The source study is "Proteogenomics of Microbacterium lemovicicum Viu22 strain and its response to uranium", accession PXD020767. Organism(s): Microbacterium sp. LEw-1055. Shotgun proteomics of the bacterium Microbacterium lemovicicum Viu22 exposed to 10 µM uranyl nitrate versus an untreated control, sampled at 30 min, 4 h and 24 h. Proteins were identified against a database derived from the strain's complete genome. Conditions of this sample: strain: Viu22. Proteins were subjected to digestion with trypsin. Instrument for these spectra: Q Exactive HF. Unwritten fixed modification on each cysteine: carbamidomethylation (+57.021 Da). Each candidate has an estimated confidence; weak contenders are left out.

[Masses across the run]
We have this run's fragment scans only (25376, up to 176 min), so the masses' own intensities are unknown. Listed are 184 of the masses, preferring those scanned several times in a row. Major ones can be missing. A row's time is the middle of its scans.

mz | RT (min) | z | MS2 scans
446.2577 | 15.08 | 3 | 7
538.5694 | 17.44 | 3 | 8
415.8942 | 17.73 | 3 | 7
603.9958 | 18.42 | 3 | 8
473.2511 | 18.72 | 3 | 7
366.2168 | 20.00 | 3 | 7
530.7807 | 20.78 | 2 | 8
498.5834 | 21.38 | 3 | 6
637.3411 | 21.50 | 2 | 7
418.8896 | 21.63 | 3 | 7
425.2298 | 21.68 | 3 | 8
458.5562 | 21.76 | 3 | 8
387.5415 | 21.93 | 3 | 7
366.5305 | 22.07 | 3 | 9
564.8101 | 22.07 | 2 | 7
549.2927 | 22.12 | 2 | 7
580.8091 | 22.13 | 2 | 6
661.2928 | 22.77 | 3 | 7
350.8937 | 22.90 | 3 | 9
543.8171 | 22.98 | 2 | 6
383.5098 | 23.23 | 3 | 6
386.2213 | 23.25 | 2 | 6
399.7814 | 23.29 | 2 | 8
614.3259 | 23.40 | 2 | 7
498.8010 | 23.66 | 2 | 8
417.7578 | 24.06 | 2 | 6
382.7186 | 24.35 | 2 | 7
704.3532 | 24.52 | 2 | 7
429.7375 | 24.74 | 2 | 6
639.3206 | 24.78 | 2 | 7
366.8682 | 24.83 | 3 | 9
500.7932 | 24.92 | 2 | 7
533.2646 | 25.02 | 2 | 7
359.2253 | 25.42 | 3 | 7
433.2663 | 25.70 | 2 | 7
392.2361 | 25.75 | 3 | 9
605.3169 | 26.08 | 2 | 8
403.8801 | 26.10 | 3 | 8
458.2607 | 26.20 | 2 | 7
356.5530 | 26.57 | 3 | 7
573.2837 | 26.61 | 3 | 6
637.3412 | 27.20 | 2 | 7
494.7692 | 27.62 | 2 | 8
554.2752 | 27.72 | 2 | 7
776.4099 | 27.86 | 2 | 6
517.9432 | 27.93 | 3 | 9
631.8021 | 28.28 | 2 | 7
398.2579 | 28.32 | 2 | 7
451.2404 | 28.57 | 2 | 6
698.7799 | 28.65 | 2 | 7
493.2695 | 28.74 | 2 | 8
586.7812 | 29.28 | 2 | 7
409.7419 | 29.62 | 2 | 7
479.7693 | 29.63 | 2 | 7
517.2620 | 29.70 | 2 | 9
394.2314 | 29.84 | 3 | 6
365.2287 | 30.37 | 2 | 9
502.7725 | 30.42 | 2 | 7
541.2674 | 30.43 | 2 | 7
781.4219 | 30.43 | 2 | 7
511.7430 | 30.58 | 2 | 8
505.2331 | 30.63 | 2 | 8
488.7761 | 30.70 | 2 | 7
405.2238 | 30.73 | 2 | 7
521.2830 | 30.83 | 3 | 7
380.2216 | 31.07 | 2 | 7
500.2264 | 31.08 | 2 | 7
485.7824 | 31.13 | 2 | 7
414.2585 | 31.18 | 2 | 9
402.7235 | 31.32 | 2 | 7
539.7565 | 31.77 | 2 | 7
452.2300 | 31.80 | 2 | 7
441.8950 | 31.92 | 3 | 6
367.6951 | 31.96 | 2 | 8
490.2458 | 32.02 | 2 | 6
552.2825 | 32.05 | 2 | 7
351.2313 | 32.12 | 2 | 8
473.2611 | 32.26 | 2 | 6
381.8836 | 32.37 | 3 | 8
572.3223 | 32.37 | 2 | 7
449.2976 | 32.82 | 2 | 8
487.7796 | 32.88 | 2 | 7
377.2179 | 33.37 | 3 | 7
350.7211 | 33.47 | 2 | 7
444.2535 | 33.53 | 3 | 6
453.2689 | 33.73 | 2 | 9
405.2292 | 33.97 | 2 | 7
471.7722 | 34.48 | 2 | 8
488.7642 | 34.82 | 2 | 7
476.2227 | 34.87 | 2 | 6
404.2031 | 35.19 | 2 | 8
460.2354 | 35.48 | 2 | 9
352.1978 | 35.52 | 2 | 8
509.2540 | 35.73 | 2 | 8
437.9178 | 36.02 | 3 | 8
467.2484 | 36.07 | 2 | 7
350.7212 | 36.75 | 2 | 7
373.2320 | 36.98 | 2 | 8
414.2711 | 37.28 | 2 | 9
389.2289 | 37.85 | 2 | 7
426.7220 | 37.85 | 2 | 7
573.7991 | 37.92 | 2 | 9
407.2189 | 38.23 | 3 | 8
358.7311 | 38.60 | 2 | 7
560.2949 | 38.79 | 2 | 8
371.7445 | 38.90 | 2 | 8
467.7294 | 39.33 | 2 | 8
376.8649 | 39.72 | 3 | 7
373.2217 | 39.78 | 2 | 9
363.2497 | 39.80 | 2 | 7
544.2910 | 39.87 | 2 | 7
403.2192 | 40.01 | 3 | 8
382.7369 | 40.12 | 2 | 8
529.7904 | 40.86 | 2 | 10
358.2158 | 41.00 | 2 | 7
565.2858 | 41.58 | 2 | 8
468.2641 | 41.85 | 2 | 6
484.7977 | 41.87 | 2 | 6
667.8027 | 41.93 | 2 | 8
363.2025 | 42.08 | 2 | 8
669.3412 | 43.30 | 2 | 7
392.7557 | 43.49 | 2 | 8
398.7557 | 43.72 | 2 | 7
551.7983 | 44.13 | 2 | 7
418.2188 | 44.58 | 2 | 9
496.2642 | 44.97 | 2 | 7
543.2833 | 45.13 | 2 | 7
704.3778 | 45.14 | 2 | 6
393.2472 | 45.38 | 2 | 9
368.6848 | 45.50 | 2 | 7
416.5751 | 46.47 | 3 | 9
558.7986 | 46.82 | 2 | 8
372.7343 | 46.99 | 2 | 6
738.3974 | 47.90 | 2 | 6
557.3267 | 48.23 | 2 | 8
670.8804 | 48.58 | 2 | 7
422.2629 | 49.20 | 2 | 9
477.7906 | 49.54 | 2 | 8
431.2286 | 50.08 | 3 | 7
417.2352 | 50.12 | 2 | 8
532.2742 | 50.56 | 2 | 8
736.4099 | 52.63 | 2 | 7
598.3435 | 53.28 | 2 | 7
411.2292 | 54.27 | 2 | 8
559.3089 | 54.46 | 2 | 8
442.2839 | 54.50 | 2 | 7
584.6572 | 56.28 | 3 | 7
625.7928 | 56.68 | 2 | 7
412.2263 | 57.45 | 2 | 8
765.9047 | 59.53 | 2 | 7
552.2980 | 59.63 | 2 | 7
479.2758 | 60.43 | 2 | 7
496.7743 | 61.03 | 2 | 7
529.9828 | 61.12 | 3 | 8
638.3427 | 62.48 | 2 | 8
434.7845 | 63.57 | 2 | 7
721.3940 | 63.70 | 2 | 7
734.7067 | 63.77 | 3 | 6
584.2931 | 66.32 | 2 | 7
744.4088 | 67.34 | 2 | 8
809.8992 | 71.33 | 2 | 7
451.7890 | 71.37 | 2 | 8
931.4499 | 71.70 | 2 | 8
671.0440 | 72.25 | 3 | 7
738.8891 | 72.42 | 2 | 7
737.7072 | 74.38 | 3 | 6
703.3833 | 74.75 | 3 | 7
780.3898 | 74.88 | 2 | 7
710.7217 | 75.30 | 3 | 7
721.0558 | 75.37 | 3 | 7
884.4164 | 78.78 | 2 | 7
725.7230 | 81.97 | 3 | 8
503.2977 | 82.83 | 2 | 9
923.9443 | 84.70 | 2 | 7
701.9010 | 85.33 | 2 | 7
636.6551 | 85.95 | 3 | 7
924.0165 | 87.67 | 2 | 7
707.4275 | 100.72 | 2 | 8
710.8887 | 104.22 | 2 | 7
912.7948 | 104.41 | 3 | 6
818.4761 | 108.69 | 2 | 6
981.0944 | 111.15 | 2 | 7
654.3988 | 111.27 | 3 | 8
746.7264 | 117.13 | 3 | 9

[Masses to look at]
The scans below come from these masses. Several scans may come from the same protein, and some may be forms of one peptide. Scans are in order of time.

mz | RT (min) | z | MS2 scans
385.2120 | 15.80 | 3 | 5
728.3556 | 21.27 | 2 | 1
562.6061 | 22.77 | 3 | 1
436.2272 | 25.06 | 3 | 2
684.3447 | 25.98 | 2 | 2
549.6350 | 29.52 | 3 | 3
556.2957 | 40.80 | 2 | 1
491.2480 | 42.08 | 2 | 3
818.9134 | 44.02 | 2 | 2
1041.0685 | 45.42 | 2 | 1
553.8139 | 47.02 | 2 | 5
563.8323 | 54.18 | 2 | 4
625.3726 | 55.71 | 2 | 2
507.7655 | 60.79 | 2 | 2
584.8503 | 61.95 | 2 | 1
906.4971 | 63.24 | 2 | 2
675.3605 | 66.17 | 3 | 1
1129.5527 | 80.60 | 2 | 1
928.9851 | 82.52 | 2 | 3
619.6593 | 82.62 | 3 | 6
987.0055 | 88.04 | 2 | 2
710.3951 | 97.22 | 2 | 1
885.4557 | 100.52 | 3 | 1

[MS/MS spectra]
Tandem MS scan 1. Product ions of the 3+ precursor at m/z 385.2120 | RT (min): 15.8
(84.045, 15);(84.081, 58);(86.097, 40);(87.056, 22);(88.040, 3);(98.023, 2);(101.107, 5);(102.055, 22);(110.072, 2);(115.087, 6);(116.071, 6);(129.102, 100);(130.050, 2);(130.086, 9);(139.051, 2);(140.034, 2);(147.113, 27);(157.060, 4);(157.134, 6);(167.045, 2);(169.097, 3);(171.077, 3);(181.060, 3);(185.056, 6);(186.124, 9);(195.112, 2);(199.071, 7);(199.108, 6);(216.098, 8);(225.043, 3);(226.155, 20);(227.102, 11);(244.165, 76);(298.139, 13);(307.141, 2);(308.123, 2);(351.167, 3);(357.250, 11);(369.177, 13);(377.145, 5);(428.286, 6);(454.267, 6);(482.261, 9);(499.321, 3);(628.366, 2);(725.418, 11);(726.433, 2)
What each peak is:
147.113,y1 +K
244.165,y2 +P
357.250,y3 +L
428.286,y4 +A
499.321,y5 +A
628.366,y6 +E
725.418,y7 +P
129.102,y1-H2O
130.086,y1-NH3
226.155,y2-H2O
87.056,a1
216.098,a2
298.139,int PEA
369.177,int PEAA
482.261,int PEAAL
84.045,immonium E-H2O
84.081,immonium K-NH3
86.097,immonium L/I
101.107,immonium K
102.055,immonium E
Candidate sequences:
  NEGKPEAALPK	confident

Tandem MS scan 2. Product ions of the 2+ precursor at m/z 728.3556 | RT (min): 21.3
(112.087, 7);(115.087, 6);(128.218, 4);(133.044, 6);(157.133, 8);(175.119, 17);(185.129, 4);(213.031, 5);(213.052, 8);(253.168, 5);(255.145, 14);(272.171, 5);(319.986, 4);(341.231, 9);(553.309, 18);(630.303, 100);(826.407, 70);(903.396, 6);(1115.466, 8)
What each peak is:
175.119,y1 +R
272.171,y2 +P
630.303,y5 +PTC
903.396,y8 +ASD
1115.466,y10 +PD
185.129,b2 +AL
341.231,b3 +R
553.309,b5 +PD
826.407,b8 +ASD
255.145,y2-NH3
157.133,a2
112.087,immonium R-NH3
133.044,immonium C(cam)
Candidate sequences:
  ALRPDASDPTCPR	confident

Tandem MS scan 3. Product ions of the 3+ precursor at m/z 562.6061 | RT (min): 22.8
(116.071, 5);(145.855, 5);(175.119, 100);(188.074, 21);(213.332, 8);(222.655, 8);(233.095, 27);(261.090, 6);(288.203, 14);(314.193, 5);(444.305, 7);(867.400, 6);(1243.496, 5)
What each peak is:
175.119,y1 +R
444.305,y3 +IR
222.655,y3(2+)
261.090,b2 +ME
314.193,y2-NH3
233.095,a2
Candidate sequences:
  MEDNRTPGPEDIRR	possible

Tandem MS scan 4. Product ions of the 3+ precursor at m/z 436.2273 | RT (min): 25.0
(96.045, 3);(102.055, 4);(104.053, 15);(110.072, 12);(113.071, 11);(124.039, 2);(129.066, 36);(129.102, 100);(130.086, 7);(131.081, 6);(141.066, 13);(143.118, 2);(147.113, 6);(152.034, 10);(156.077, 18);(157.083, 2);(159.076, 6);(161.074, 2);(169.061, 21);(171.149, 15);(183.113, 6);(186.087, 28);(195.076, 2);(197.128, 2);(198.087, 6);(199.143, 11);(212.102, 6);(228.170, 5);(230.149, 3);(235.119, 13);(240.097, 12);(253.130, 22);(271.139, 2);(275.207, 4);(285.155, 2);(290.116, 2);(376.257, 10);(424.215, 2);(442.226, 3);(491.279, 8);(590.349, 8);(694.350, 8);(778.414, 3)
What each peak is:
147.113,y1 +K
275.207,y2 +K
376.257,y3 +T
491.279,y4 +D
590.349,y5 +V
778.414,y7 +GM
129.102,y1-H2O
130.086,y1-NH3
240.097,b2-H2O
102.055,a1
104.053,immonium M
Candidate sequences:
  EQLGTGMVDTKK	confident

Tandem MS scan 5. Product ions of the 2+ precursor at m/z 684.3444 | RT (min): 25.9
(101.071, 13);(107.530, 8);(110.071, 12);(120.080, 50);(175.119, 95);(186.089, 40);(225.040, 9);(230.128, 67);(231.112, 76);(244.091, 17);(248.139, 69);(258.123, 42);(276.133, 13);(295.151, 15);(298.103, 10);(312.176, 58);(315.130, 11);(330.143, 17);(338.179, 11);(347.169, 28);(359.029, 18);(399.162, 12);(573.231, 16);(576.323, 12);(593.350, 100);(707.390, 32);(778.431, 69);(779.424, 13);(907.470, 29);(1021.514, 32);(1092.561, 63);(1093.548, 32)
What each peak is:
175.119,y1 +R
312.176,y2 +H
593.350,y5 +PAI
707.390,y6 +N
778.431,y7 +A
907.470,y8 +E
1021.514,y9 +N
1092.561,y10 +A
276.133,b2 +QF
347.169,b3 +A
295.151,y2-NH3
576.323,y5-NH3
258.123,b2-H2O
330.143,b3-NH3
573.231,b5-NH3
101.071,a1
248.139,a2
186.089,int AN
244.091,int NE
315.130,int ANE
110.071,immonium H
120.080,immonium F
Candidate sequences:
  QFANEANPAIHR	confident

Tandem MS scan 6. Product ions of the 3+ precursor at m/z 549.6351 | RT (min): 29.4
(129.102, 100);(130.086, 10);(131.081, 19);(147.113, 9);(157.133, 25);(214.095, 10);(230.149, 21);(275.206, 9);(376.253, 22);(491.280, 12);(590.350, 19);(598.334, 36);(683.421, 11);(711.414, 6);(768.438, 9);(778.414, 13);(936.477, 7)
Relative to scan 4, the neutral mass is about 340.22 Da heavier. The peaks in common include scan 4's y1, y2, y3, y4, y5 and y7.
What each peak is:
147.113,y1 +K
275.206,y2 +K
376.253,y3 +T
491.280,y4 +D
590.350,y5 +V
778.414,y7 +GM
936.477,y9 +GT
598.334,b5
711.414,b6 +L
768.438,b7 +G
129.102,y1-H2O
130.086,y1-NH3
157.133,a2
683.421,a6
230.149,int TK
Candidate sequences:
  ALREQLGTGMVDTKK	confident

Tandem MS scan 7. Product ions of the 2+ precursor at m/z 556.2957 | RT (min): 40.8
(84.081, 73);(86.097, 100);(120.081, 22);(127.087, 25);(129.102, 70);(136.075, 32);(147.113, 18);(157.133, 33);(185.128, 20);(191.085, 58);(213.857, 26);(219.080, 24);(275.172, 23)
What each peak is:
147.113,y1 +K
275.172,y3 +GA
219.080,b2 +M(ox)A
129.102,y1-H2O
191.085,a2
157.133,int LA-CO
185.128,int LA
84.081,immonium K-NH3
86.097,immonium L/I
136.075,immonium Y
Candidate sequences:
  M(ox)AYLATVAGAK	probable

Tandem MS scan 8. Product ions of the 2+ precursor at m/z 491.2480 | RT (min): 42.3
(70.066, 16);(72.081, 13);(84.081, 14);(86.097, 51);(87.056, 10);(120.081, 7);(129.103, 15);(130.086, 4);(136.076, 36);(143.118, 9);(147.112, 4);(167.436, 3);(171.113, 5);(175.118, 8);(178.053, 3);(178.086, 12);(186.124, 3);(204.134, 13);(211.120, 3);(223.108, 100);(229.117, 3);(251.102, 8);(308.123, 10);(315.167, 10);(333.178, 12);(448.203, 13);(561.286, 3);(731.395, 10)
What each peak is:
147.112,y1 +K
204.134,y2 +G
333.178,y3 +E
448.203,y4 +D
561.286,y5 +I
731.395,y7 +GL
251.102,b2 +SY
308.123,b3 +G
129.103,y1-H2O
130.086,y1-NH3
186.124,y2-H2O
315.167,y3-H2O
223.108,a2
143.118,int GL-CO
171.113,int GL
229.117,int ID
84.081,immonium K-NH3
86.097,immonium L/I
136.076,immonium Y
Candidate sequences:
  SYGLIDEGK	confident

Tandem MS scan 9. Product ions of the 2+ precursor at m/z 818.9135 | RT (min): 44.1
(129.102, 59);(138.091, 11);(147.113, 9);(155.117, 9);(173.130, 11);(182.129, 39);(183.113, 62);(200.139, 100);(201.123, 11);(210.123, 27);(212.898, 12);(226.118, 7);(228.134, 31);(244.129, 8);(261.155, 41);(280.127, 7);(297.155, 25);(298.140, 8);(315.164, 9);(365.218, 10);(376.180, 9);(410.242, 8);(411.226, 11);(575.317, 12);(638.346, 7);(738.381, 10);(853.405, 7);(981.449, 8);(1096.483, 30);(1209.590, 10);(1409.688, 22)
What each peak is:
147.113,y1 +K
261.155,y2 +N
376.180,y3 +D
575.317,y5 +AK
738.381,y6 +Y
853.405,y7 +D
981.449,y8 +Q
1096.483,y9 +D
1209.590,y10 +L
1409.688,y12 +SL
228.134,b2 +QV
315.164,b3 +S
129.102,y1-H2O
244.129,y2-NH3
210.123,b2-H2O
297.155,b3-H2O
298.140,b3-NH3
410.242,b4-H2O
411.226,b4-NH3
638.346,b6-H2O
200.139,a2
173.130,int SL-CO
183.113,int SL-H2O
201.123,int SL
Candidate sequences:
  QVSLLDQDYAKDNK	confident

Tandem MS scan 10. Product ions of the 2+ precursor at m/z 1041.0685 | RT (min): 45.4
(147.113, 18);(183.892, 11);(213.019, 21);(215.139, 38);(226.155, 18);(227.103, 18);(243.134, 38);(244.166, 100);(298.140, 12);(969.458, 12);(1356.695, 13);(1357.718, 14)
What each peak is:
147.113,y1 +K
244.166,y2 +P
243.134,b2 +EI
1356.695,b12
226.155,y2-H2O
215.139,a2
227.103,int PE
298.140,int PEA
Candidate sequences:
  EIVTEISRNEGKPEAALPK	possible

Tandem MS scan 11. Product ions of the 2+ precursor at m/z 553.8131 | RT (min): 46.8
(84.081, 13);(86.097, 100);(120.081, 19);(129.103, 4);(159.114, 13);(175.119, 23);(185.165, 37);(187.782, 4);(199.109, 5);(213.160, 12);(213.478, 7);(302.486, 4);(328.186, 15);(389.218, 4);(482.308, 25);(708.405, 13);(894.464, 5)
What each peak is:
175.119,y1 +R
482.308,y4 +PPL
708.405,y6 +PE
894.464,y8 +DA
213.160,b2 +IV
328.186,b3 +D
185.165,a2
86.097,immonium L/I
Candidate sequences:
  IVDAPEPPLR	confident

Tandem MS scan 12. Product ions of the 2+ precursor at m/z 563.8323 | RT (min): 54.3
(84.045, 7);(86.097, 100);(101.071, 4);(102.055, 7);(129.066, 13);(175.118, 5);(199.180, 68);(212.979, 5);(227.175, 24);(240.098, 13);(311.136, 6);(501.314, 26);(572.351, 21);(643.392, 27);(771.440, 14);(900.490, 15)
What each peak is:
175.118,y1 +R
501.314,y5
572.351,y6 +A
643.392,y7 +A
771.440,y8 +Q
900.490,y9 +E
227.175,b2 +LL
199.180,a2
129.066,int AG
84.045,immonium E-H2O
86.097,immonium L/I
101.071,immonium Q
102.055,immonium E
Candidate sequences:
  LLEQAAGGVLR	confident

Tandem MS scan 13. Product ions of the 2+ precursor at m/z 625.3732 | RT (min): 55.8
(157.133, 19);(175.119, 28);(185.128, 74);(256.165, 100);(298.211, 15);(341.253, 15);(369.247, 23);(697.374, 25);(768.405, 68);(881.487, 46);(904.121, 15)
What each peak is:
175.119,y1 +R
697.374,y7
768.405,y8 +A
881.487,y9 +I
185.128,b2 +AL
256.165,b3 +A
369.247,b4 +L
157.133,a2
341.253,a4
298.211,int LAL
Candidate sequences:
  ALALIAATVGGHR	possible
  ALALIAASVAGHR	possible
The fragments do not clearly separate these candidates.

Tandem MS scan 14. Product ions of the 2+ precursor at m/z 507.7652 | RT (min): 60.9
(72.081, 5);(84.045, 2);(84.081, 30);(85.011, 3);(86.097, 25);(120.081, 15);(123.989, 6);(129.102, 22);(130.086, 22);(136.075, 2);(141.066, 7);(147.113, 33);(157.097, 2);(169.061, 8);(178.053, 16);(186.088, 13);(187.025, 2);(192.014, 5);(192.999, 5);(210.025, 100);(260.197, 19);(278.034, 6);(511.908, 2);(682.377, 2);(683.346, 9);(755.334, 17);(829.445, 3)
What each peak is:
147.113,y1 +K
260.197,y2 +I
682.377,y6
829.445,y7 +F
186.088,b2 +AN
755.334,b7
129.102,y1-H2O
130.086,y1-NH3
169.061,b2-NH3
84.081,immonium K-NH3
86.097,immonium L/I
120.081,immonium F
Candidate sequences:
  ANFTIADIK with a sodium ion in place of a proton (+21.982 Da); the site is not settled	likely
  ANFTIADLK, carrying a sodium ion in place of a proton (+21.982 Da) at an undetermined site	unlikely
These differ only by I and L, which have the same mass.

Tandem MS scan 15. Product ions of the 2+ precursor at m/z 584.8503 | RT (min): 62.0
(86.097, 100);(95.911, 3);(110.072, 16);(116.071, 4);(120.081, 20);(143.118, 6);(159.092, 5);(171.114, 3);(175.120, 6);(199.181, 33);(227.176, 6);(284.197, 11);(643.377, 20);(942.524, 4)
What each peak is:
643.377,y7
942.524,y10 +GIE
227.176,b2 +II
284.197,b3 +G
199.181,a2
143.118,int IG-CO
171.114,int IG
86.097,immonium L/I
Candidate sequences:
  IIGIEPGAGLTK	probable

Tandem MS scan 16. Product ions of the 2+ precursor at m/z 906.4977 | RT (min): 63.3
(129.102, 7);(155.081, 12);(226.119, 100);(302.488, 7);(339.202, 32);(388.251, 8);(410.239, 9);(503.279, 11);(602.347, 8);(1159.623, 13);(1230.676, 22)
What each peak is:
388.251,y3 +QLK
503.279,y4 +D
602.347,y5 +V
1159.623,y10
129.102,y1-H2O
155.081,b2-H2O
226.119,b3-H2O
339.202,int PQI
410.239,int APQI
Candidate sequences:
  ATAPQIATQTQVVDQLK	probable

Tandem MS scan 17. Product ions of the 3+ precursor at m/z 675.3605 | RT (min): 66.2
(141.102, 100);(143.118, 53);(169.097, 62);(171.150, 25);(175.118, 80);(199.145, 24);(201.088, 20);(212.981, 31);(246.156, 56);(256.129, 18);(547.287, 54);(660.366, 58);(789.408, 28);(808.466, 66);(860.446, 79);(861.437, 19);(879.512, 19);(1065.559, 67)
What each peak is:
175.118,y1 +R
246.156,y2 +A
547.287,y5 +TAE
660.366,y6 +L
789.408,y7 +E
860.446,y8 +A
199.145,b2 +VV
808.466,b8
879.512,b9 +A
1065.559,b11 +EG
171.150,a2
141.102,int AP-CO
169.097,int AP
201.088,int AE
Candidate sequences:
  VVVRAPADAEGVAELTAEAR	probable

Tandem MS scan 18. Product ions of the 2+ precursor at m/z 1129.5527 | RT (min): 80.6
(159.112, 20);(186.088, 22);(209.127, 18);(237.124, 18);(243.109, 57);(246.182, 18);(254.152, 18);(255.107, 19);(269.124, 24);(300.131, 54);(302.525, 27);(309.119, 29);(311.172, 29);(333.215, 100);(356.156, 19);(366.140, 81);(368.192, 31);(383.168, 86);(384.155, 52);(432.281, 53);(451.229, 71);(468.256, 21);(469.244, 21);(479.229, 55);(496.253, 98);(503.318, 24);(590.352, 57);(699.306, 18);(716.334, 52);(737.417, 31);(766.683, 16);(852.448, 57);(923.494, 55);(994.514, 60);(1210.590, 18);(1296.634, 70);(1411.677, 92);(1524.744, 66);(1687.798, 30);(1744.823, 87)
What each peak is:
246.182,y2 +VK
333.215,y3 +S
432.281,y4 +V
503.318,y5 +A
590.352,y6 +S
737.417,y7 +F
852.448,y8 +D
923.494,y9 +A
994.514,y10 +A
1296.634,y13 +SSQ
1411.677,y14 +D
1524.744,y15 +I
1687.798,y16 +Y
1744.823,y17 +G
243.109,b3 +GGQ
300.131,b4 +G
383.168,b5-H2O
384.155,b5-NH3
496.253,b6-H2O
716.334,b8-H2O
186.088,int GQ
Candidate sequences:
  GGQGTIGYIDSSQAADFSAVSVK	confident

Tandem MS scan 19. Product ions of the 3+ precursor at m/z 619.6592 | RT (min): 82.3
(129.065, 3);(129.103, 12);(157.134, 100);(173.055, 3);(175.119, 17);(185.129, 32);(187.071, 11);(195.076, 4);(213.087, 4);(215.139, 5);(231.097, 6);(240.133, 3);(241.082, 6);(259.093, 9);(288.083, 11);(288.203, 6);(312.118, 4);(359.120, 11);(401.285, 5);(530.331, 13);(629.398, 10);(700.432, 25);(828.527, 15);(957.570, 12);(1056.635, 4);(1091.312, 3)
What each peak is:
175.119,y1 +R
288.203,y2 +L
401.285,y3 +I
530.331,y4 +E
629.398,y5 +V
700.432,y6 +A
828.527,y7 +K
957.570,y8 +E
1056.635,y9 +V
185.129,b2 +AL
157.134,a2
173.055,int DG
187.071,int AD
231.097,int EE-CO
241.082,int EE-H2O
259.093,int EE
288.083,int DGD
359.120,int ADGD
Candidate sequences:
  ALEEADGDVEKAVEILR	confident

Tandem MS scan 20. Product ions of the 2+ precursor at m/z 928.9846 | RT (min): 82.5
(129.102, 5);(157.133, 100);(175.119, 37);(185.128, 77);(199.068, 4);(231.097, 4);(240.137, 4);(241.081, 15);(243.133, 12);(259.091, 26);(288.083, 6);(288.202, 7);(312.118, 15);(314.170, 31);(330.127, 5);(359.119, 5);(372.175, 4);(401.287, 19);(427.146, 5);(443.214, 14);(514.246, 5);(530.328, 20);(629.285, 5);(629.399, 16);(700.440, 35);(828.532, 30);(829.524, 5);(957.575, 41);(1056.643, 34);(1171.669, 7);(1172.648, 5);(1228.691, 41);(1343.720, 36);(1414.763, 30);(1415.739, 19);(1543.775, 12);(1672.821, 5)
The same neutral mass as scan 19, at another charge and at about the same time. The peaks in common include that scan's y2, y3, y4, y5, y6, y7, y8 and y9.
What each peak is:
175.119,y1 +R
288.202,y2 +L
401.287,y3 +I
530.328,y4 +E
629.399,y5 +V
700.440,y6 +A
828.532,y7 +K
957.575,y8 +E
1056.643,y9 +V
1171.669,y10 +D
1228.691,y11 +G
1343.720,y12 +D
1414.763,y13 +A
1672.821,y15 +EE
185.128,b2 +AL
314.170,b3 +E
443.214,b4 +E
514.246,b5 +A
629.285,b6 +D
157.133,a2
231.097,int EE-CO
241.081,int EE-H2O
243.133,int LE
259.091,int EE
288.083,int DGD
312.118,int EEA-H2O
330.127,int EEA
359.119,int ADGD
372.175,int LEE
Candidate sequences:
  ALEEADGDVEKAVEILR	confident

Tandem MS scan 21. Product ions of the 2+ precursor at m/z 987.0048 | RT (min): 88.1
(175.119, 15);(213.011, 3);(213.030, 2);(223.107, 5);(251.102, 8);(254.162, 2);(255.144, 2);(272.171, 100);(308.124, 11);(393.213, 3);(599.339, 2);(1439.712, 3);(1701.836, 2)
Compared with scan 8, this peptide measures about 991.51 Da heavier. Shared peaks include that scan's b2 and b3. Shifted by that mass: that scan's y4 to 1439.712 (y12 here).
What each peak is:
175.119,y1 +R
272.171,y2 +P
1439.712,y12
251.102,b2 +SY
308.124,b3 +G
1701.836,b15
254.162,y2-H2O
255.144,y2-NH3
223.107,a2
393.213,int KYT
Candidate sequences:
  SYGLIDEGKYTFLVDPR	probable

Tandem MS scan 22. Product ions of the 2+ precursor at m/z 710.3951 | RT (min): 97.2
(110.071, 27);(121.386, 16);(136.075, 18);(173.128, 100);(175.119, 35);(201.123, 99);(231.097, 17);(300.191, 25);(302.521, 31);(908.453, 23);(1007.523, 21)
What each peak is:
175.119,y1 +R
908.453,y8
1007.523,y9 +V
201.123,b2 +TV
300.191,b3 +V
173.128,a2
Candidate sequences:
  TVVLVDDVLFSGR	probable

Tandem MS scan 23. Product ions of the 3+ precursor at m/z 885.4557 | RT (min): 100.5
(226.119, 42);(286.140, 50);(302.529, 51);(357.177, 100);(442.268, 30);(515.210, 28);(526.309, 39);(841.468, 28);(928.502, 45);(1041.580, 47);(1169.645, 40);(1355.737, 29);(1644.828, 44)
What each peak is:
526.309,y4
841.468,y7 +ALM
928.502,y8 +S
1041.580,y9 +L
1169.645,y10 +Q
1355.737,y12 +SV
1644.828,y15 +SSD
357.177,b4
226.119,int PQ
286.140,int LDG
515.210,int PQSSD
Candidate sequences:
  ALDGIVTDPQSSDSVQLSALMHLTR	probable

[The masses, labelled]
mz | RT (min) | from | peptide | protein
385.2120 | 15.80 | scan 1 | NEGKPEAALPK | tsf
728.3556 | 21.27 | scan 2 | ALRPDASDPTCPR | -
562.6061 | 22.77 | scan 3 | MEDNRTPGPEDIRR (uncertain) | -
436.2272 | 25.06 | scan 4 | EQLGTGMVDTKK | tsf
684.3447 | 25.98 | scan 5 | QFANEANPAIHR | -
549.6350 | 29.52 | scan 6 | ALREQLGTGMVDTKK | tsf
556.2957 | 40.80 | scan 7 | M(ox)AYLATVAGAK | -
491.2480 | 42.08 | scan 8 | SYGLIDEGK | rplW
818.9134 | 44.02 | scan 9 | QVSLLDQDYAKDNK | tsf
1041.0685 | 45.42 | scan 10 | EIVTEISRNEGKPEAALPK (uncertain) | tsf, if the peptide is right
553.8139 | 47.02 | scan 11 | IVDAPEPPLR | -
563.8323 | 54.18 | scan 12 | LLEQAAGGVLR | -
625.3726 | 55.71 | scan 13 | ALALIAATVGGHR (only a guess) | -
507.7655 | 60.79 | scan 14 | ANFTIADIK and a sodium ion in place of a proton (+21.982 Da), position not fixed by the fragments (I or L uncertain) | tsf
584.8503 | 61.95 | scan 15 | IIGIEPGAGLTK | -
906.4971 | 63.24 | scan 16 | ATAPQIATQTQVVDQLK | -
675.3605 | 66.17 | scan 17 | VVVRAPADAEGVAELTAEAR | -
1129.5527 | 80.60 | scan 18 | GGQGTIGYIDSSQAADFSAVSVK | -
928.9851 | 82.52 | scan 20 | ALEEADGDVEKAVEILR | tsf
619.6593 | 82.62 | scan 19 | ALEEADGDVEKAVEILR | tsf
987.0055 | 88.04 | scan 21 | SYGLIDEGKYTFLVDPR | rplW
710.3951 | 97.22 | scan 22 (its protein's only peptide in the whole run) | TVVLVDDVLFSGR | pyrR (rests on one peptide)
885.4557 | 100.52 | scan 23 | ALDGIVTDPQSSDSVQLSALMHLTR | -

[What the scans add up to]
- Scans 1, 4, 6, 9, 14, 19 and 20: 6 peptides of Elongation factor Ts (tsf, A0A4Y3QPW3, Microbacterium testaceum). These scans cover residues 2-42, 216-226 and 238-251 of its 275 residues. Scan 10 may belong here too.
- Scans 8 and 21: 2 peptides of 50S ribosomal protein L23 (rplW, A0ACD4B480, Microbacterium maritypicum). These scans cover residues 29-45 of its 107 residues.